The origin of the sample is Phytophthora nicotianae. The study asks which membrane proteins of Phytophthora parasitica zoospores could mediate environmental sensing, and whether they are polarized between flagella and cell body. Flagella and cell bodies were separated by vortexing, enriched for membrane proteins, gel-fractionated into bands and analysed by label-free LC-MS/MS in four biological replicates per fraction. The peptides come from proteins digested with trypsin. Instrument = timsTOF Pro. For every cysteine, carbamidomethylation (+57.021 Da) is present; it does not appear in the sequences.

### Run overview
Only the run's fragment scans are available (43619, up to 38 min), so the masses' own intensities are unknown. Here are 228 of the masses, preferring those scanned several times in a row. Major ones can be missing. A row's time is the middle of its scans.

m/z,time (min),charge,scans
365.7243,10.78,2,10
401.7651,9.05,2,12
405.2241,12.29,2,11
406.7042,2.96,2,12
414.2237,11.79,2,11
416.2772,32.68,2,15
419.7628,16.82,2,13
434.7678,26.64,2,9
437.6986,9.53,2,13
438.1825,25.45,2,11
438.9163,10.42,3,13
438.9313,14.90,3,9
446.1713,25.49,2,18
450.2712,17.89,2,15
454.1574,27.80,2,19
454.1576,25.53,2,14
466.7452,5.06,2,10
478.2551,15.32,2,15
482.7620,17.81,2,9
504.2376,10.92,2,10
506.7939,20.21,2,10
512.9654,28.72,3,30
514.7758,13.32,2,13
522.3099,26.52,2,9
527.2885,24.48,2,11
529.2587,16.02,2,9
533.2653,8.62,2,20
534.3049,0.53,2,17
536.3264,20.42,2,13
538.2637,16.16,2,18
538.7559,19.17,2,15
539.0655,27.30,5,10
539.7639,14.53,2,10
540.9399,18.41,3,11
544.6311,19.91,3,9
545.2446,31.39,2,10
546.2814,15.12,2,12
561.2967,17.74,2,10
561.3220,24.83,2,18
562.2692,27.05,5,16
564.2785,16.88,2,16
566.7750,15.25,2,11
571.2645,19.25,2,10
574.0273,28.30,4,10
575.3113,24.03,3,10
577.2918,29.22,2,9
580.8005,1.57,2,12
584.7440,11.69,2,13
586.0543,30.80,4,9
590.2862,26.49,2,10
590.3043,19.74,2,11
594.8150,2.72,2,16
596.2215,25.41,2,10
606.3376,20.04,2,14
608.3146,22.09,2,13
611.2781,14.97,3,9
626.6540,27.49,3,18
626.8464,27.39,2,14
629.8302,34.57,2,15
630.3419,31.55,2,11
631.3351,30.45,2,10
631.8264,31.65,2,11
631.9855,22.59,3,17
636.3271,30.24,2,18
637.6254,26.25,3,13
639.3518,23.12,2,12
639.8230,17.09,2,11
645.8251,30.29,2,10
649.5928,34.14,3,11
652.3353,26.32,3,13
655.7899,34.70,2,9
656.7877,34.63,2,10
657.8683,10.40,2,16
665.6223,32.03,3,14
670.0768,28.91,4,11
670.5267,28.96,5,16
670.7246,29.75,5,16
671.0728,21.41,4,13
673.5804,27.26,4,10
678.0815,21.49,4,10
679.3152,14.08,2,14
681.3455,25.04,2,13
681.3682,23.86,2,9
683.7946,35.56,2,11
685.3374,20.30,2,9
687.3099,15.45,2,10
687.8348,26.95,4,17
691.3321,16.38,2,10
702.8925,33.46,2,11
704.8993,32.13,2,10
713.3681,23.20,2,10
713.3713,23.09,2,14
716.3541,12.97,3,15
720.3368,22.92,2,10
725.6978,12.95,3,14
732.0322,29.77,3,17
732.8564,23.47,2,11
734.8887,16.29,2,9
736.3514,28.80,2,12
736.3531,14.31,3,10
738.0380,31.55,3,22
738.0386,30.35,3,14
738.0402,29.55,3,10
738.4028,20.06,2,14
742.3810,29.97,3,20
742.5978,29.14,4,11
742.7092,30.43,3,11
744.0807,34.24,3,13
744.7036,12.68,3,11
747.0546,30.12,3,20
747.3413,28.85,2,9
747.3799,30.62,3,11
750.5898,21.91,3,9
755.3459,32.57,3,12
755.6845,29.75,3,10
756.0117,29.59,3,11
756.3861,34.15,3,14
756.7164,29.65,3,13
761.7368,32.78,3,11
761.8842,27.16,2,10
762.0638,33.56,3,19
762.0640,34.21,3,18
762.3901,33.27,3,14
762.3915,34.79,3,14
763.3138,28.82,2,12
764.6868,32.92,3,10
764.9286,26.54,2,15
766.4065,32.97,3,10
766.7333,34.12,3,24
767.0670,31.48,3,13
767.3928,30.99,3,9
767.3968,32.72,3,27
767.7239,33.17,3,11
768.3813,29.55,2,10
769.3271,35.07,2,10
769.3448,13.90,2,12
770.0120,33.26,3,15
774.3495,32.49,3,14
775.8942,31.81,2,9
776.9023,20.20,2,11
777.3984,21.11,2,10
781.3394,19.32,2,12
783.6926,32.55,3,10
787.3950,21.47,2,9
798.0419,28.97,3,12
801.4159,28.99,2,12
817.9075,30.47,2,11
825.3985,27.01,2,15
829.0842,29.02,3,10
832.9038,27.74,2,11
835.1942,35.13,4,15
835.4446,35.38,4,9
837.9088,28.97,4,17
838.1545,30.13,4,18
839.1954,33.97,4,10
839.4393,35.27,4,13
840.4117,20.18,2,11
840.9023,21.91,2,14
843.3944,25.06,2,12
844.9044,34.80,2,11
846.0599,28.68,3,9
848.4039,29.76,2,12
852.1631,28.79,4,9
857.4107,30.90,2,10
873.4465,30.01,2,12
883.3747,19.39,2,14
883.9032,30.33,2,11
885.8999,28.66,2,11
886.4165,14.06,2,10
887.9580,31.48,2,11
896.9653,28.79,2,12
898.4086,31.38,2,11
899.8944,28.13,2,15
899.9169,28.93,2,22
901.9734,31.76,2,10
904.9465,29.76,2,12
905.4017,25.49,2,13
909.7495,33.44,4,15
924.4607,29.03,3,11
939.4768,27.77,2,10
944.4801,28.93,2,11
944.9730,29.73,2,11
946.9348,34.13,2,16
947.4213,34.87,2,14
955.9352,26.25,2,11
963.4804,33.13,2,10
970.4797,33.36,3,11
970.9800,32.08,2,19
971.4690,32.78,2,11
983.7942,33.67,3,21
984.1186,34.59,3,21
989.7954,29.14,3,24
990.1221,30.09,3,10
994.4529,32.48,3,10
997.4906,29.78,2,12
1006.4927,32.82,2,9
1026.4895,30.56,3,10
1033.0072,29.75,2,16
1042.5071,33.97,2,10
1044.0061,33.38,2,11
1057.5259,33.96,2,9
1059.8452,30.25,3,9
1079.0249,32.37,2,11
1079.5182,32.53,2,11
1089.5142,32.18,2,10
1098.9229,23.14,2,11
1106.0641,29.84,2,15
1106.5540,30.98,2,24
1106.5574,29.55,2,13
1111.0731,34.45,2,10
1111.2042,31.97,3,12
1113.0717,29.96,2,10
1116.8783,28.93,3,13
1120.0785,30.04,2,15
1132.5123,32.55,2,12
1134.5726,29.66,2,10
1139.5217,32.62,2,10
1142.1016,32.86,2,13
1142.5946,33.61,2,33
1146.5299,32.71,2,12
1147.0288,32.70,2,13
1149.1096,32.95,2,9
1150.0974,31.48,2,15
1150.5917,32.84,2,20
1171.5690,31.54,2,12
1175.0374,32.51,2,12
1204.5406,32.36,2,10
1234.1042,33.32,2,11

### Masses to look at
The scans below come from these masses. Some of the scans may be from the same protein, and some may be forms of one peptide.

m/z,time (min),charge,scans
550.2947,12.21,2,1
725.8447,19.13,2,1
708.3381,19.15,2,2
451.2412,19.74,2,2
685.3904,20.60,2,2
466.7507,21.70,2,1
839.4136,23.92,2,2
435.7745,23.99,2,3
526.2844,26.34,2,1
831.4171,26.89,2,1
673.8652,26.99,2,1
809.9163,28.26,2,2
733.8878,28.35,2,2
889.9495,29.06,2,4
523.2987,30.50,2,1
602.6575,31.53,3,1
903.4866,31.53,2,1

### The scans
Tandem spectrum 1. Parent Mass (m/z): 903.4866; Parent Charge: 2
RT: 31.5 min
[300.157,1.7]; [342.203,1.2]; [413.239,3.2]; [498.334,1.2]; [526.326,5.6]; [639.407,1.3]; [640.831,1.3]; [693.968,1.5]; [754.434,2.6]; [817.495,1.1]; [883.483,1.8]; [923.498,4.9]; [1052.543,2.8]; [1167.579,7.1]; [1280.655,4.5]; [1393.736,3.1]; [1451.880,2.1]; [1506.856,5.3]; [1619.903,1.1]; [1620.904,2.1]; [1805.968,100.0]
Annotation: 300.157 (b3), 342.203 (internal DIL), 413.239 (b4), 498.334 (a5), 526.326 (b5), 639.407 (b6), 640.831 (y11²⁺), 754.434 (b7), 883.483 (b8), 923.498 (y8), 1052.543 (y9), 1167.579 (y10), 1280.655 (y11), 1393.736 (y12), 1619.903 (y14), 1620.904 (y14 iso1), 1805.968 (parent)
ID: ADILLLDEPTNHLDVK
Probability: 90%
Lower-ranked matches: none in contention
Protein: Elongation factor 3 (AM587_10012948, A0A0W8BZ69)

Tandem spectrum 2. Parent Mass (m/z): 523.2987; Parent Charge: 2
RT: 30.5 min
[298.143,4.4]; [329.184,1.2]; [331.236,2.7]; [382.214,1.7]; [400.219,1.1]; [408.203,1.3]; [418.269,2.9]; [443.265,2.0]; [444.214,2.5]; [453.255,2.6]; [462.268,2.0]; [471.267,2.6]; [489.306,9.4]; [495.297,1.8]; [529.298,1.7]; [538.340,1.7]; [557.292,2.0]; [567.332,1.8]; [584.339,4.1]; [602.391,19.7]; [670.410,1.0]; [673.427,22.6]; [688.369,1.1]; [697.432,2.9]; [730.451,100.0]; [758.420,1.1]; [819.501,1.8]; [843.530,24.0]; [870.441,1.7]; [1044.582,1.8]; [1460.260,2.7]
Annotation: 298.143 (b3-H2O), 329.184 (internal SLGA), 331.236 (y3), 418.269 (y4), 444.214 (b5), 489.306 (y5), 529.298 (a6), 557.292 (b6), 602.391 (y6), 673.427 (y7), 730.451 (y8), 843.530 (y9)
ID: DSLGALASAIK
Probability: 99%
Lower-ranked matches: none in contention
Protein: Elongation factor 3 (AM587_10012948, A0A0W8BZ69)

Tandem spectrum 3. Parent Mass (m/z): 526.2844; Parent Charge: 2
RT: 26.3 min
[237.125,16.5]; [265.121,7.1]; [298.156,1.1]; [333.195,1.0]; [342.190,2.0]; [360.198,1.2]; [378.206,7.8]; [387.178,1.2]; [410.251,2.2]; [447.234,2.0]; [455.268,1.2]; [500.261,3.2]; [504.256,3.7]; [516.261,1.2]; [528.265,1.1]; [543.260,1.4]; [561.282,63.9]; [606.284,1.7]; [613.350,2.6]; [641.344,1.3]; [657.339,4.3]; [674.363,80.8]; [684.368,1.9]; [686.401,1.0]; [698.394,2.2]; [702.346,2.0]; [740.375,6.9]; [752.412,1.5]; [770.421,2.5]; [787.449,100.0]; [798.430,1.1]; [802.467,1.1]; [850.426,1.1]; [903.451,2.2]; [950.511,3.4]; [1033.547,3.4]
Annotation: 237.125 (a2), 265.121 (b2), 333.195 (y2), 360.198 (b3-H2O), 378.206 (b3), 447.234 (y3), 504.256 (y4), 561.282 (y5), 657.339 (y6-NH3), 674.363 (y6), 702.346 (b7-NH3), 770.421 (y7-NH3), 787.449 (y7), 950.511 (y8)
ID: TYLIGGNWK
Probability: 99%
Lower-ranked matches: none in contention
Protein: Triosephosphate isomerase (AM587_10011904, W2L7W1)

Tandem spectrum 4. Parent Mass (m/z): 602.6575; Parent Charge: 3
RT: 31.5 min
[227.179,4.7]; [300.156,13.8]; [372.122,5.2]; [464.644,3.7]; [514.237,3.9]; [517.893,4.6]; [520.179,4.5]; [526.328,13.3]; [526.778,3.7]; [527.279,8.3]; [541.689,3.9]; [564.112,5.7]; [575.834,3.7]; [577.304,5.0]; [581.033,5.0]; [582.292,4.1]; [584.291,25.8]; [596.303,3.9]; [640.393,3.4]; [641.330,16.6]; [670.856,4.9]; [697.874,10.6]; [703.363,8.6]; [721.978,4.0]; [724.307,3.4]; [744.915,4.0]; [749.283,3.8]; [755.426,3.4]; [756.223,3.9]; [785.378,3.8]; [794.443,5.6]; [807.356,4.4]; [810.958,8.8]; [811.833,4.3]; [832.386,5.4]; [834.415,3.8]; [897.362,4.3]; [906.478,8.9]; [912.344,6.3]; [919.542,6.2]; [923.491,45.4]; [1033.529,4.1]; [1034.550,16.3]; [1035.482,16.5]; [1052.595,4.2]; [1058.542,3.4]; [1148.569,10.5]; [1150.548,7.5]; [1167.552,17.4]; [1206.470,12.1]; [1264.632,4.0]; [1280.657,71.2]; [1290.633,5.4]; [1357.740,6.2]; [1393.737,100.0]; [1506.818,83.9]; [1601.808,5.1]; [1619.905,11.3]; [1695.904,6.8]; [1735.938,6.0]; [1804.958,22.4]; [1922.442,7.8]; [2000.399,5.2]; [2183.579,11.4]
Same neutral mass as scan 1, in a different charge state and at about the same time. Recurring here: scan 1's b3, b5, y8, y11, y12 and y14.
Annotation: 300.156 (b3), 526.328 (b5), 526.778 (y9²⁺), 584.291 (y10²⁺), 744.915 (y13-H2O²⁺), 906.478 (y8-NH3), 923.491 (y8), 1150.548 (y10-NH3), 1167.552 (y10), 1280.657 (y11), 1393.737 (y12), 1506.818 (y13), 1619.905 (y14)
ID: ADILLLDEPTNHLDVK
Probability: 90%
Lower-ranked matches: none in contention
Protein: Elongation factor 3 (AM587_10012948, A0A0W8BZ69)

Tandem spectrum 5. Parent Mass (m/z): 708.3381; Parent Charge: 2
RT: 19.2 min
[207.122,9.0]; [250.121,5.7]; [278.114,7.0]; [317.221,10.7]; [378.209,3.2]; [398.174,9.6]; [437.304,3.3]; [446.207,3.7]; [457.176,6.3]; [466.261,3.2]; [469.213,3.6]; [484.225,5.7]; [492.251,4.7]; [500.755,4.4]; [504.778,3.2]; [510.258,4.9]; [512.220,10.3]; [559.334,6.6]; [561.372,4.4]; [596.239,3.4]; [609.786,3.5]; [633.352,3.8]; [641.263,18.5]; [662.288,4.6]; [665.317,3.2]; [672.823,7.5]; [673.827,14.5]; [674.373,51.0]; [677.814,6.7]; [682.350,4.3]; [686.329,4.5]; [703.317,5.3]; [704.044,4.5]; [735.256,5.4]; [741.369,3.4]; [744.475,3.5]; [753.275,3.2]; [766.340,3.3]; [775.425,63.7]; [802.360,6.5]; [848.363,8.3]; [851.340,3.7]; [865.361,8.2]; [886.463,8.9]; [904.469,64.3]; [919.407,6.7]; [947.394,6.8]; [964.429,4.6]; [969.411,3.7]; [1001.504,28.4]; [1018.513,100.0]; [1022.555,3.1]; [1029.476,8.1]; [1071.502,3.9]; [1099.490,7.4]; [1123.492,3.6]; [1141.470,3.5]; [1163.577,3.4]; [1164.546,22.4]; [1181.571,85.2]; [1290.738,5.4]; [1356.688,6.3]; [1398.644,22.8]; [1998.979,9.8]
Annotation: 250.121 (internal YN-CO), 278.114 (internal YN), 317.221 (y3), 398.174 (b3), 484.225 (a4), 500.755 (y9-H2O²⁺), 512.220 (b4), 641.263 (b5), 672.823 (y11²⁺), 674.373 (y6), 775.425 (y7), 886.463 (y8-H2O), 904.469 (y8), 1018.513 (y9), 1163.577 (y10-H2O), 1164.546 (y10-NH3), 1181.571 (y10)
ID: AYYNETDEIVAK
Probability: 99%
Lower-ranked matches: none in contention
Protein: Triosephosphate isomerase (AM587_10011904, W2L7W1)

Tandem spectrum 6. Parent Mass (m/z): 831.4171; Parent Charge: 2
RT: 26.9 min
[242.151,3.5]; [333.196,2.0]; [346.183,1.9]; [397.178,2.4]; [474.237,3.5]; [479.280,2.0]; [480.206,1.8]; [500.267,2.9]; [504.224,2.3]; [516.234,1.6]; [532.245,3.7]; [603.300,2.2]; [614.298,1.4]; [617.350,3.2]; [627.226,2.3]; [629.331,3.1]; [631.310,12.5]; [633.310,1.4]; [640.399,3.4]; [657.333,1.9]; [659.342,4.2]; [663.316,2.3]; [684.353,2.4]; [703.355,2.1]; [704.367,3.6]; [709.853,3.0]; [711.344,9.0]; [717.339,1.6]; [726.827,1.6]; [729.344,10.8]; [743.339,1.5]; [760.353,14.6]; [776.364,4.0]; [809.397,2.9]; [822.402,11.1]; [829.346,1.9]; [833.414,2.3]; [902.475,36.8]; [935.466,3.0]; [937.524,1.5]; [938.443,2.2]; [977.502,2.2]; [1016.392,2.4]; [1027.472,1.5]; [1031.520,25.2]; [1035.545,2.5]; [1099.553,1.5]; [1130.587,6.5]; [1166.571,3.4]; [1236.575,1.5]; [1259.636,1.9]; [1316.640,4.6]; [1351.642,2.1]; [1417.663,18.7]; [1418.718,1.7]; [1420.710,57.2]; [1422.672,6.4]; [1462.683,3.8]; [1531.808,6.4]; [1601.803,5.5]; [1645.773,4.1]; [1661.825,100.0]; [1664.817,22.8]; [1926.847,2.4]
Annotation: 333.196 (y2), 346.183 (b3), 532.245 (b5), 617.350 (y5), 631.310 (b6), 704.367 (y6), 760.353 (b7), 822.402 (parent-H2O²⁺), 902.475 (y8), 1027.472 (b10-H2O), 1031.520 (y9), 1130.587 (y10), 1259.636 (y11), 1316.640 (y12), 1661.825 (parent)
ID: MLTGEVEPTSGQVWK
Probability: 99%
Lower-ranked matches: none in contention
Protein: Elongation factor 3 (AM587_10012948, A0A0W8BZ69)

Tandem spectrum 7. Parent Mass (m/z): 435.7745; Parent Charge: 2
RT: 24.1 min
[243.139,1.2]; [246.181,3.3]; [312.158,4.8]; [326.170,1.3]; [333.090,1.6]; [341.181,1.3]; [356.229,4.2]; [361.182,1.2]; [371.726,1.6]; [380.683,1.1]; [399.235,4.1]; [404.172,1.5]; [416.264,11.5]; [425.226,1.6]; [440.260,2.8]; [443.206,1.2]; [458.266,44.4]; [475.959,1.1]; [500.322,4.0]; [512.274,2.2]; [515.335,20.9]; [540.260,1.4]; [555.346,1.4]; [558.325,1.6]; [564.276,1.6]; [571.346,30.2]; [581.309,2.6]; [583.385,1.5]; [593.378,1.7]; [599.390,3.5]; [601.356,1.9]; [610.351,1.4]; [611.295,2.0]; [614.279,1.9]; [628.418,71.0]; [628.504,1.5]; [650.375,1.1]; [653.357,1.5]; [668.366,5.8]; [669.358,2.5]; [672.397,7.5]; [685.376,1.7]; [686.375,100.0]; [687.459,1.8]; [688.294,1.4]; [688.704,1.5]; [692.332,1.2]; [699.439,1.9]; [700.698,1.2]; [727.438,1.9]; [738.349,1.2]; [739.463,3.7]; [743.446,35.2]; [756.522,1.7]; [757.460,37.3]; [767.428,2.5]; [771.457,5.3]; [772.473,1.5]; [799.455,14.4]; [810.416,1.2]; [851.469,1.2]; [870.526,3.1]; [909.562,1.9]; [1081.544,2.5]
Annotation: no ion series assigned
ID: unassigned

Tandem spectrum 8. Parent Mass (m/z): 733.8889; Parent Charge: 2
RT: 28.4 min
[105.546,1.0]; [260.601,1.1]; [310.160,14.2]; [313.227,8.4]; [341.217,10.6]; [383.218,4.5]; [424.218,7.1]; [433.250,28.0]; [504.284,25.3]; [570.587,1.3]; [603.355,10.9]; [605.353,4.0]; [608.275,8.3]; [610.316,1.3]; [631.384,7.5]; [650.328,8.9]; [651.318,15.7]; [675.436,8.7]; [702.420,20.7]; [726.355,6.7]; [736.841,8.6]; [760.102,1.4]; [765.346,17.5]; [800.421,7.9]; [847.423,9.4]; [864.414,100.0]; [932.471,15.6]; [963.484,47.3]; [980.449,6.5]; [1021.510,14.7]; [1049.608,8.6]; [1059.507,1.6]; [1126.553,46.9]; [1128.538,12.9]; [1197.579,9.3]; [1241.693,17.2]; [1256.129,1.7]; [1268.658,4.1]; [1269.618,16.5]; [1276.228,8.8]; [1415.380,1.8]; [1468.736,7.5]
Annotation: 341.217 (b4), 504.284 (b5), 603.355 (b6), 650.328 (y5), 702.420 (b7), 765.346 (y6), 800.421 (y7-CH4SO), 864.414 (y7), 932.471 (b9), 963.484 (y8), 1126.553 (y9), 1197.579 (y10)
ID: VVAAYVVDDLM[+15.9949]QK
Probability: 99%
Lower-ranked matches: none in contention
Protein: Elongation factor 3 (AM587_10012948, A0A0W8BZ69)

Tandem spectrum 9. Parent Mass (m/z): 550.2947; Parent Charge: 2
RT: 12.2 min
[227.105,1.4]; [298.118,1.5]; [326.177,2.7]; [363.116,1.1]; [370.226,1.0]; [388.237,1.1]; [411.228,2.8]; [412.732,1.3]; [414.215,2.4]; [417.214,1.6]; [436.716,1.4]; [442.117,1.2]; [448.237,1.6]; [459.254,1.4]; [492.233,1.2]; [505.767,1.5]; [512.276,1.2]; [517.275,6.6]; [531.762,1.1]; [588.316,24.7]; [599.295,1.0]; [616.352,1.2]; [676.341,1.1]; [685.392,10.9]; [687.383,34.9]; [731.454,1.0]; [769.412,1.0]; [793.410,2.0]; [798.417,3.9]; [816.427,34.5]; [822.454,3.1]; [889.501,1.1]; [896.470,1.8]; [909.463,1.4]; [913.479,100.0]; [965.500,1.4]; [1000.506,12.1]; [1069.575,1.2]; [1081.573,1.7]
Annotation: 227.105 (internal PE), 388.237 (y3), 448.237 (y8-H2O²⁺), 512.276 (b5), 517.275 (y4), 588.316 (y5), 687.383 (y6), 798.417 (y7-H2O), 816.427 (y7), 913.479 (y8), 1000.506 (y9)
ID: VSPEVAENVR
Probability: 99%
Lower-ranked matches: none in contention
Protein: Triosephosphate isomerase (AM587_10011904, W2L7W1)

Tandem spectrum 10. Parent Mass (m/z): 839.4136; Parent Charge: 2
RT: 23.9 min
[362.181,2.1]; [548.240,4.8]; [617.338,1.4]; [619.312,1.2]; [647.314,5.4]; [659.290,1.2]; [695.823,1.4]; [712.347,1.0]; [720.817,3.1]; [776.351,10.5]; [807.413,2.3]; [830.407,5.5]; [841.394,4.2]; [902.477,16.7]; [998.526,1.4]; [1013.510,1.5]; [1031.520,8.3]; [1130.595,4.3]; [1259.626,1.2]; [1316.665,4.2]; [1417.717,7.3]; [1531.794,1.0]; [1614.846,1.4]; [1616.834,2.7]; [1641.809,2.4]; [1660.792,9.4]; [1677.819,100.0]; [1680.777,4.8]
Compared with scan 6, the neutral mass is about 15.99 Da heavier. Shared peaks include that scan's y5, y8, y9, y10, y11 and y12. Shifted by that mass: scan 6's b3 to 362.181, b5 to 548.240, b6 to 647.314, b7 to 776.351.
Annotation: 362.181 (b3), 548.240 (b5), 617.338 (y5), 619.312 (a6), 647.314 (b6), 776.351 (b7), 807.413 (parent-CH4SO²⁺), 830.407 (parent-H2O²⁺), 902.477 (y8), 1013.510 (y9-H2O), 1031.520 (y9), 1130.595 (y10), 1259.626 (y11), 1316.665 (y12), 1417.717 (y13), 1677.819 (parent)
ID: M[+15.9949]LTGEVEPTSGQVWK
Probability: 99%
Lower-ranked matches: none in contention
Protein: Elongation factor 3 (AM587_10012948, A0A0W8BZ69)

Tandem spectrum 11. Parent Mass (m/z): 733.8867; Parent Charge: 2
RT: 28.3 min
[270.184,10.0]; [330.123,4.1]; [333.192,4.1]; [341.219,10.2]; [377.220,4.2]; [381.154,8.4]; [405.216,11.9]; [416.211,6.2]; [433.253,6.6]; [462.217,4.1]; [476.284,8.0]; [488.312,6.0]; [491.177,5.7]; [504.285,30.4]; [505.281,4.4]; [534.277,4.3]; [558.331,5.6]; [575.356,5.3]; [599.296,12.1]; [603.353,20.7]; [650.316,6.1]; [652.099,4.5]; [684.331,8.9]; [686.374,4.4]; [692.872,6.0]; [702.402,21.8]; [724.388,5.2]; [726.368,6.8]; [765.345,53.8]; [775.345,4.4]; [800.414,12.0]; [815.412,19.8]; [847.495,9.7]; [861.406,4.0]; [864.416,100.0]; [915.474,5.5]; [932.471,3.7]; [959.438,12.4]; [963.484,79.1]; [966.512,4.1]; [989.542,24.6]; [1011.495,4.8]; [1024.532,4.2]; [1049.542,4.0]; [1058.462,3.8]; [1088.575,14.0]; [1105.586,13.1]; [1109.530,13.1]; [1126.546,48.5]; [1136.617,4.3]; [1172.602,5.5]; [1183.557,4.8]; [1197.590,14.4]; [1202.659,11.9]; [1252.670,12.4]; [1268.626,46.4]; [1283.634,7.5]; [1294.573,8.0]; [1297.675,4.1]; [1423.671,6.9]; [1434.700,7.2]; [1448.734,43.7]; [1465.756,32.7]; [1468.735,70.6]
Same precursor as scan 8 and at about the same time. The peaks in common include scan 8's b6, b9, y5, y6, y7, y8, y9 and y10.
Annotation: 270.184 (b3), 341.219 (b4), 405.216 (internal VAAY), 504.285 (b5), 575.356 (a6), 599.296 (y10²⁺), 603.353 (b6), 650.316 (y5), 765.345 (y6), 800.414 (y7-CH4SO), 864.416 (y7), 932.471 (b9), 963.484 (y8), 1109.530 (y9-NH3), 1126.546 (y9), 1197.590 (y10), 1268.626 (y11)
ID: VVAAYVVDDLM[+15.9949]QK
Probability: 99%
Lower-ranked matches: none in contention
Protein: Elongation factor 3 (AM587_10012948, A0A0W8BZ69)

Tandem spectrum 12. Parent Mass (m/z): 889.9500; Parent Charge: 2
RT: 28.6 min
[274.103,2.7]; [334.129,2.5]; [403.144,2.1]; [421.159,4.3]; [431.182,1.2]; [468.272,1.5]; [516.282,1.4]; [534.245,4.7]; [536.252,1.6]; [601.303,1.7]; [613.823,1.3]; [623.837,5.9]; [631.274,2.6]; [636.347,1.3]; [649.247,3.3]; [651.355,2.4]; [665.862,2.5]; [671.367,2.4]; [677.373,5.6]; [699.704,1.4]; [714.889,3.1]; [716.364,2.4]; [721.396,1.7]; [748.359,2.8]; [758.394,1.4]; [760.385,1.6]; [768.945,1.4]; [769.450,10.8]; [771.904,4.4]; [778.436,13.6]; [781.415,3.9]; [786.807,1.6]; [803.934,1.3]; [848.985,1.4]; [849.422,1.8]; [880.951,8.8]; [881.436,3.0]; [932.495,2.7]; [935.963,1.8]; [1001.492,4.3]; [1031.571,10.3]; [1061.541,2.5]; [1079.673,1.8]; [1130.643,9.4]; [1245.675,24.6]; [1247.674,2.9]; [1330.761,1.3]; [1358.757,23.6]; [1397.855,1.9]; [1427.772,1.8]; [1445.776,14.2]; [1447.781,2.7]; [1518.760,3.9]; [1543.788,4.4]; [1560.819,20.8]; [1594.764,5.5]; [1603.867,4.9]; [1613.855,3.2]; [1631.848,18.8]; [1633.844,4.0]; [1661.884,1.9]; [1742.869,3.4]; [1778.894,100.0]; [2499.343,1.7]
Annotation: 274.103 (internal SDA), 334.129 (y3), 403.144 (y4-H2O), 421.159 (y4), 431.182 (internal DISD), 516.282 (b11²⁺), 534.245 (y5), 631.274 (y6-H2O), 671.367 (b14-NH3²⁺), 677.373 (b7), 714.889 (b15-NH3²⁺), 760.385 (y15-H2O²⁺), 771.904 (b16-H2O²⁺), 778.436 (b8), 880.951 (parent-H2O²⁺), 881.436 (parent-NH3²⁺), 932.495 (b10), 1001.492 (y10), 1031.571 (b11), 1130.643 (b12), 1245.675 (b13), 1330.761 (a14), 1358.757 (b14), 1427.772 (b15-H2O), 1445.776 (b15), 1543.788 (b16-NH3), 1560.819 (b16), 1594.764 (y16), 1603.867 (a17), 1613.855 (b17-H2O), 1631.848 (b17)
ID: LAGQGIHTPGVVDISDAE
Probability: 99%
Lower-ranked matches: none in contention
Protein: Uncharacterized protein (AM587_10016912, A0A0W8AYJ3)

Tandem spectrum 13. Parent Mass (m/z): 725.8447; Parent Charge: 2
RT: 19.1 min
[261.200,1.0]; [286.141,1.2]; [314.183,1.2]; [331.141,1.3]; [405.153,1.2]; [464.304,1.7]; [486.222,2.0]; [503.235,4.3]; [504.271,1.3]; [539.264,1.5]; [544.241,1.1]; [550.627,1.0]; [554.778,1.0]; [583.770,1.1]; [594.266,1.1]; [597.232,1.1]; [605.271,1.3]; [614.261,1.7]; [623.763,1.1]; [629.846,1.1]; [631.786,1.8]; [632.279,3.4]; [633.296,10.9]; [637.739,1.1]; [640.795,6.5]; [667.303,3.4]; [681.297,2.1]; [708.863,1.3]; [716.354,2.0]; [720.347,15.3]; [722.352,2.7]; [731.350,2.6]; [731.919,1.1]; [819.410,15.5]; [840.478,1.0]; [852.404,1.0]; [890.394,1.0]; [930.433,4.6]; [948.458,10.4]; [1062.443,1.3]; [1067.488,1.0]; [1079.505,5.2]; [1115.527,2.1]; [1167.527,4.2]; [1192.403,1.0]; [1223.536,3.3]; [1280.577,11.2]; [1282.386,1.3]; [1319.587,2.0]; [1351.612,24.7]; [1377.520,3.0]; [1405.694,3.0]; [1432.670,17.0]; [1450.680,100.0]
Annotation: 503.235 (b6), 504.271 (y4), 583.770 (y10²⁺), 614.261 (b7-H2O), 631.786 (y12-H2O²⁺), 632.279 (b7), 640.795 (y12²⁺), 667.303 (y13-H2O²⁺), 720.347 (y6), 731.350 (b8), 819.410 (y7), 930.433 (y8-H2O), 948.458 (y8), 1062.443 (b11), 1079.505 (y9), 1223.536 (y11), 1280.577 (y12), 1351.612 (y13), 1450.680 (parent)
ID: VAGGSMEVSEDELK
Probability: 99%
Lower-ranked matches: none in contention
Protein: Elongation factor 3 (AM587_10012948, A0A0W8BZ69)

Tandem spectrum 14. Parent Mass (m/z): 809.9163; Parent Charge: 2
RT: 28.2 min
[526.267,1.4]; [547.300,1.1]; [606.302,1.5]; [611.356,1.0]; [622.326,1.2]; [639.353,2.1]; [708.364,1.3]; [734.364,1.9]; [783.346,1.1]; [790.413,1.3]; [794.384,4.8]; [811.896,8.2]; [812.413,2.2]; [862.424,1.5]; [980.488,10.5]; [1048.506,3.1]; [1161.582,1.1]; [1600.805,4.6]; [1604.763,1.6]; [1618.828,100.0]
Annotation: 526.267 (b5), 622.326 (b6-NH3), 639.353 (b6), 708.364 (b7-H2O), 794.384 (y7), 980.488 (y9), 1618.828 (parent)
ID: PSINNISVTCALSSR
Probability: 60%
Lower-ranked matches: none in contention
Protein: Elongation factor 3 (AM587_10012948, A0A0W8BZ69), if the peptide is right

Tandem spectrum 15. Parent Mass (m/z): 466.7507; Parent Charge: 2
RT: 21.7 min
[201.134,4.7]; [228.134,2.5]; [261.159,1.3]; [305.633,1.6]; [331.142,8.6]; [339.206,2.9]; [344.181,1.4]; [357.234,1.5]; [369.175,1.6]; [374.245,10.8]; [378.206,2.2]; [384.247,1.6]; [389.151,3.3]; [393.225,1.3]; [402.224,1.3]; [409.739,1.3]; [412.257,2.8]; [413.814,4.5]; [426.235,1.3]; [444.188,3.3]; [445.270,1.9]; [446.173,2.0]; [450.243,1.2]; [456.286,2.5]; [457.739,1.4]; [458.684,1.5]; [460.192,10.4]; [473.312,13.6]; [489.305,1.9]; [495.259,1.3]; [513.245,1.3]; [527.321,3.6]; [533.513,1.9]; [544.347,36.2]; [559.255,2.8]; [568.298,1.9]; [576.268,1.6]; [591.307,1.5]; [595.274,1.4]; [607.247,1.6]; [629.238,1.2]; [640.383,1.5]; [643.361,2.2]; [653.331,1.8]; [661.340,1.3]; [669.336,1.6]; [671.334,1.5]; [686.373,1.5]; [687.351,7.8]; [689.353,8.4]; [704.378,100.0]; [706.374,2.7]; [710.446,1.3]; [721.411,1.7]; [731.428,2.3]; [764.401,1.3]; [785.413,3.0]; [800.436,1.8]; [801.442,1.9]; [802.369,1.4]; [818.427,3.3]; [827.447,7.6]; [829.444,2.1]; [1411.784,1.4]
Annotation: 228.134 (internal LN), 261.159 (y2), 344.181 (y6-NH3²⁺), 374.245 (y3), 389.151 (b3), 456.286 (y4-NH3), 457.739 (parent-H2O²⁺), 460.192 (b4), 473.312 (y4), 527.321 (y5-NH3), 544.347 (y5), 559.255 (b5), 687.351 (y6-NH3), 704.378 (y6), 800.436 (y7-NH3), 801.442 (y7-NH3 iso1)
ID: DLCAVLNK
Probability: 99%
Lower-ranked matches: none in contention
Protein: Triosephosphate isomerase (AM587_10011904, W2L7W1)

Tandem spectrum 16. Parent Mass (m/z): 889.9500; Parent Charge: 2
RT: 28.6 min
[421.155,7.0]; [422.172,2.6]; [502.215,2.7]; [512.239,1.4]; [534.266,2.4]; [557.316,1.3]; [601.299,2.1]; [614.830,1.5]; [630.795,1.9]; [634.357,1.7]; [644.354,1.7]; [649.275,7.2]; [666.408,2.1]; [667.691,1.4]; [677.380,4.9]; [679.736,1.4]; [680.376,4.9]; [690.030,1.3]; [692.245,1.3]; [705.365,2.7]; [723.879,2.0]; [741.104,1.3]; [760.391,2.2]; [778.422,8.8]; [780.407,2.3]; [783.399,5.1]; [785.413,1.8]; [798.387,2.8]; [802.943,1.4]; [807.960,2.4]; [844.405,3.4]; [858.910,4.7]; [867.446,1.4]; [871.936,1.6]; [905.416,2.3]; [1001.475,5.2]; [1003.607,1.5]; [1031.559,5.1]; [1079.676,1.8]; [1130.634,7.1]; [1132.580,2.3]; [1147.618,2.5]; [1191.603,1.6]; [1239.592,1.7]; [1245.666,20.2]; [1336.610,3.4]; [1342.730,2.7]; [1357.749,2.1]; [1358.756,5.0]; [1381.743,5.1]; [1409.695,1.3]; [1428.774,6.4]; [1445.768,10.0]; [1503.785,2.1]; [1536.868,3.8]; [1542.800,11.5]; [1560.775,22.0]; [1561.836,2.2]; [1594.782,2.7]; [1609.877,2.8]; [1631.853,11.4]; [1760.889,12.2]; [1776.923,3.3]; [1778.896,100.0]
The same precursor as scan 12 and at about the same time. The peaks in common include that scan's b12, b13, b14, b15, b17, y4, y10 and y16.
Annotation: 421.155 (y4), 557.316 (b12-NH3²⁺), 614.830 (b13-NH3²⁺), 649.275 (y6), 677.380 (b7), 778.422 (b8), 1001.475 (y10), 1031.559 (b11), 1130.634 (b12), 1239.592 (y12), 1245.666 (b13), 1358.756 (b14), 1409.695 (y14), 1428.774 (b15-NH3), 1445.768 (b15), 1542.800 (b16-H2O), 1560.775 (b16), 1594.782 (y16), 1631.853 (b17), 1778.896 (parent)
ID: LAGQGIHTPGVVDISDAE
Probability: 99%
Lower-ranked matches: none in contention
Protein: Uncharacterized protein (AM587_10016912, A0A0W8AYJ3)

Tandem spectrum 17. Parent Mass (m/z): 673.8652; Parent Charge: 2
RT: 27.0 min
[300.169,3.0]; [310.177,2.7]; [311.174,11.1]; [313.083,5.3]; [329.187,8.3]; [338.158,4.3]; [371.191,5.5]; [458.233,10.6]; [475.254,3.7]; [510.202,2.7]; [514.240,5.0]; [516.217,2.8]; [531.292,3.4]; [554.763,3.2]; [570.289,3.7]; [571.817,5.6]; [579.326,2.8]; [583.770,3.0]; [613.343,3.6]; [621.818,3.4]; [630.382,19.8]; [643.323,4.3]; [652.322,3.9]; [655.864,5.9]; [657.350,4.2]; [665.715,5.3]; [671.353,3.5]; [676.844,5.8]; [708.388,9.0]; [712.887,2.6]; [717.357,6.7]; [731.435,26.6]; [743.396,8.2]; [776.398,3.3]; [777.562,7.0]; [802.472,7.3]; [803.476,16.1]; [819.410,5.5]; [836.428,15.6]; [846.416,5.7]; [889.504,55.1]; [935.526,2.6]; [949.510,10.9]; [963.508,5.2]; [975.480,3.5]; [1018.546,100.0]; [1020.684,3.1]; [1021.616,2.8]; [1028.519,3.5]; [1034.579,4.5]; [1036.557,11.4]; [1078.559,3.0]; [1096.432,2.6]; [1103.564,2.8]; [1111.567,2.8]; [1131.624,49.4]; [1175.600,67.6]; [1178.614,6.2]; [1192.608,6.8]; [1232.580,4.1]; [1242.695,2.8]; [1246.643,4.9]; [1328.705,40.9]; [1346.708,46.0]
Annotation: 311.174 (b3-H2O), 329.187 (b3), 458.233 (b4), 630.382 (y5), 717.357 (b7), 731.435 (y6), 802.472 (y7), 889.504 (y8), 1018.546 (y9), 1131.624 (y10)
ID: NTIESATQILEK
Probability: 99%
Lower-ranked matches: none in contention
Protein: Uncharacterized protein (AM587_10016912, A0A0W8AYJ3)
Probable co-eluting peptide: VAPELQATFVDR/2 at m/z 673.36, with 836.428 (y7), 949.510 (y8), 1078.559 (y9), 1246.643 (y11)

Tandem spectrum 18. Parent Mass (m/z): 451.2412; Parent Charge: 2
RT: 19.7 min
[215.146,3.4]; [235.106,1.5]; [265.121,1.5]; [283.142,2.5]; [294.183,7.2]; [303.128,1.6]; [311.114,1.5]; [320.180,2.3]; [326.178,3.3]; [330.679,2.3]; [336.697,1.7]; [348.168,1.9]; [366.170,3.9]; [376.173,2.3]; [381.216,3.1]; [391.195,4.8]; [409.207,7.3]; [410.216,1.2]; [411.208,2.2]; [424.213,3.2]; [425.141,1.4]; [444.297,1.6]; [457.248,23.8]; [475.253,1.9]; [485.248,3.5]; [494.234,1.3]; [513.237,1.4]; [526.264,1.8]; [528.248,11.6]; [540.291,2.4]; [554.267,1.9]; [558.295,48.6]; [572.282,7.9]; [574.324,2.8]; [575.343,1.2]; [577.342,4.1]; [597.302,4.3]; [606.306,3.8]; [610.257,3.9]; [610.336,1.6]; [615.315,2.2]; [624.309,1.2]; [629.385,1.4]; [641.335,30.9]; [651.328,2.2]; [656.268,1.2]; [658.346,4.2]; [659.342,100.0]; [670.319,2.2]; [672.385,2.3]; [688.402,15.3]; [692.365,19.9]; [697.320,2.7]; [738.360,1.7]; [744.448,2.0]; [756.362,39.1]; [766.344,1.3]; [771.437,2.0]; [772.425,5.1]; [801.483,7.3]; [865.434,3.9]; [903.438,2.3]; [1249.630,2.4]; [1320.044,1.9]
Annotation: 265.121 (internal TY), 294.183 (y2), 366.170 (internal TTY), 457.248 (y3), 513.237 (internal TTYF), 540.291 (y4-H2O), 558.295 (y4), 641.335 (y5-H2O), 659.342 (y5), 772.425 (y6)
ID: EITTYFK
Probability: 95%
Lower-ranked matches: none in contention
Protein: Elongation factor 3 (AM587_10012948, A0A0W8BZ69)

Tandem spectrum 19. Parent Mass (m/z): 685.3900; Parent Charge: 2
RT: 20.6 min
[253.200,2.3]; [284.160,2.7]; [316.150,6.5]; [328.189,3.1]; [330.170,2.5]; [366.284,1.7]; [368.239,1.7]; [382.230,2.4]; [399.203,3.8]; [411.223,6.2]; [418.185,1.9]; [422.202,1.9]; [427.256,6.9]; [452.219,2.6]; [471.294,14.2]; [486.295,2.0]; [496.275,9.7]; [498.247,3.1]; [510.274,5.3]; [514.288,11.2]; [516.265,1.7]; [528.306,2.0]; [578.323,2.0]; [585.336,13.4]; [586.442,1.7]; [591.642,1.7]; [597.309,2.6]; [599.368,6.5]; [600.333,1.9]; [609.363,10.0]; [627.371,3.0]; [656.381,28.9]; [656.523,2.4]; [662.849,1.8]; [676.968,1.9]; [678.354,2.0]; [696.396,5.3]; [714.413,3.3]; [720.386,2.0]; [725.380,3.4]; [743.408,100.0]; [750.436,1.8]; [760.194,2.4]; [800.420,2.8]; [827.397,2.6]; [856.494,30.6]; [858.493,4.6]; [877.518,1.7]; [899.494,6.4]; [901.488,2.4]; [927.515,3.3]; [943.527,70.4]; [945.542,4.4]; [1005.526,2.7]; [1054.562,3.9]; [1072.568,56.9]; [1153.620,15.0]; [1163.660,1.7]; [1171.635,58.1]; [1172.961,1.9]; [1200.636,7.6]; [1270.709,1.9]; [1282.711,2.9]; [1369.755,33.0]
Annotation: 316.150 (internal VES), 328.189 (internal VVE), 330.170 (internal ESI), 427.256 (b4), 471.294 (y5), 486.295 (a5), 496.275 (b5-H2O), 514.288 (b5), 585.336 (y6), 609.363 (b6-H2O), 627.371 (b6), 656.381 (y7), 696.396 (b7-H2O), 714.413 (b7), 743.408 (y8), 856.494 (y9), 899.494 (b9), 943.527 (y10), 1054.562 (y11-H2O), 1072.568 (y11), 1153.620 (y12-H2O), 1171.635 (y12), 1270.709 (y13)
ID: VVVESISANPGAVK
Probability: 99%
Lower-ranked matches: none in contention
Protein: Elongation factor 3 (AM587_10012948, A0A0W8BZ69)

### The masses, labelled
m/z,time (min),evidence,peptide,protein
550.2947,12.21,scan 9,VSPEVAENVR,Triosephosphate isomerase (W2L7W1)
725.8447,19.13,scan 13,VAGGSMEVSEDELK,Elongation factor 3 (A0A0W8BZ69)
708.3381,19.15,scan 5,AYYNETDEIVAK,Triosephosphate isomerase (W2L7W1)
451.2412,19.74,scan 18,EITTYFK,Elongation factor 3 (A0A0W8BZ69)
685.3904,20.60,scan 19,VVVESISANPGAVK,Elongation factor 3 (A0A0W8BZ69)
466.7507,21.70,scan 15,DLCAVLNK,Triosephosphate isomerase (W2L7W1)
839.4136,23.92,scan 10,M[+15.9949]LTGEVEPTSGQVWK,Elongation factor 3 (A0A0W8BZ69)
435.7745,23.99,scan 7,unknown,-
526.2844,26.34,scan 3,TYLIGGNWK,Triosephosphate isomerase (W2L7W1)
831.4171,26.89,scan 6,MLTGEVEPTSGQVWK,Elongation factor 3 (A0A0W8BZ69)
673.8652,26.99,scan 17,NTIESATQILEK,Uncharacterized protein (A0A0W8AYJ3)
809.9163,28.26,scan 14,PSINNISVTCALSSR (uncertain),"Elongation factor 3 (A0A0W8BZ69), if the peptide is right"
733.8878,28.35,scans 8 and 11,VVAAYVVDDLM[+15.9949]QK,Elongation factor 3 (A0A0W8BZ69)
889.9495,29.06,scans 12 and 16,LAGQGIHTPGVVDISDAE,Uncharacterized protein (A0A0W8AYJ3)
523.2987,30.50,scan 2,DSLGALASAIK,Elongation factor 3 (A0A0W8BZ69)
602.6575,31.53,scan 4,ADILLLDEPTNHLDVK,Elongation factor 3 (A0A0W8BZ69)
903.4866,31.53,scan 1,ADILLLDEPTNHLDVK,Elongation factor 3 (A0A0W8BZ69)

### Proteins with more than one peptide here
- Scans 1, 2, 4, 6, 8, 10, 11, 13, 18 and 19: 7 peptides of Elongation factor 3 (AM587_10012948, A0A0W8BZ69). These scans cover residues 75-87, 327-340, 349-362, 394-400, 574-589, 726-740 and 932-942 of its 1038 residues. Scan 14 may belong here too.
- Scans 3, 5, 9 and 15: 4 peptides of Triosephosphate isomerase (AM587_10011904, W2L7W1). These scans cover residues 4-12, 22-29, 100-111 and 198-207 of its 250 residues.
- Scans 12, 16 and 17: 2 peptides of Uncharacterized protein (AM587_10016912, A0A0W8AYJ3). These scans cover residues 199-216 and 272-283 of its 829 residues.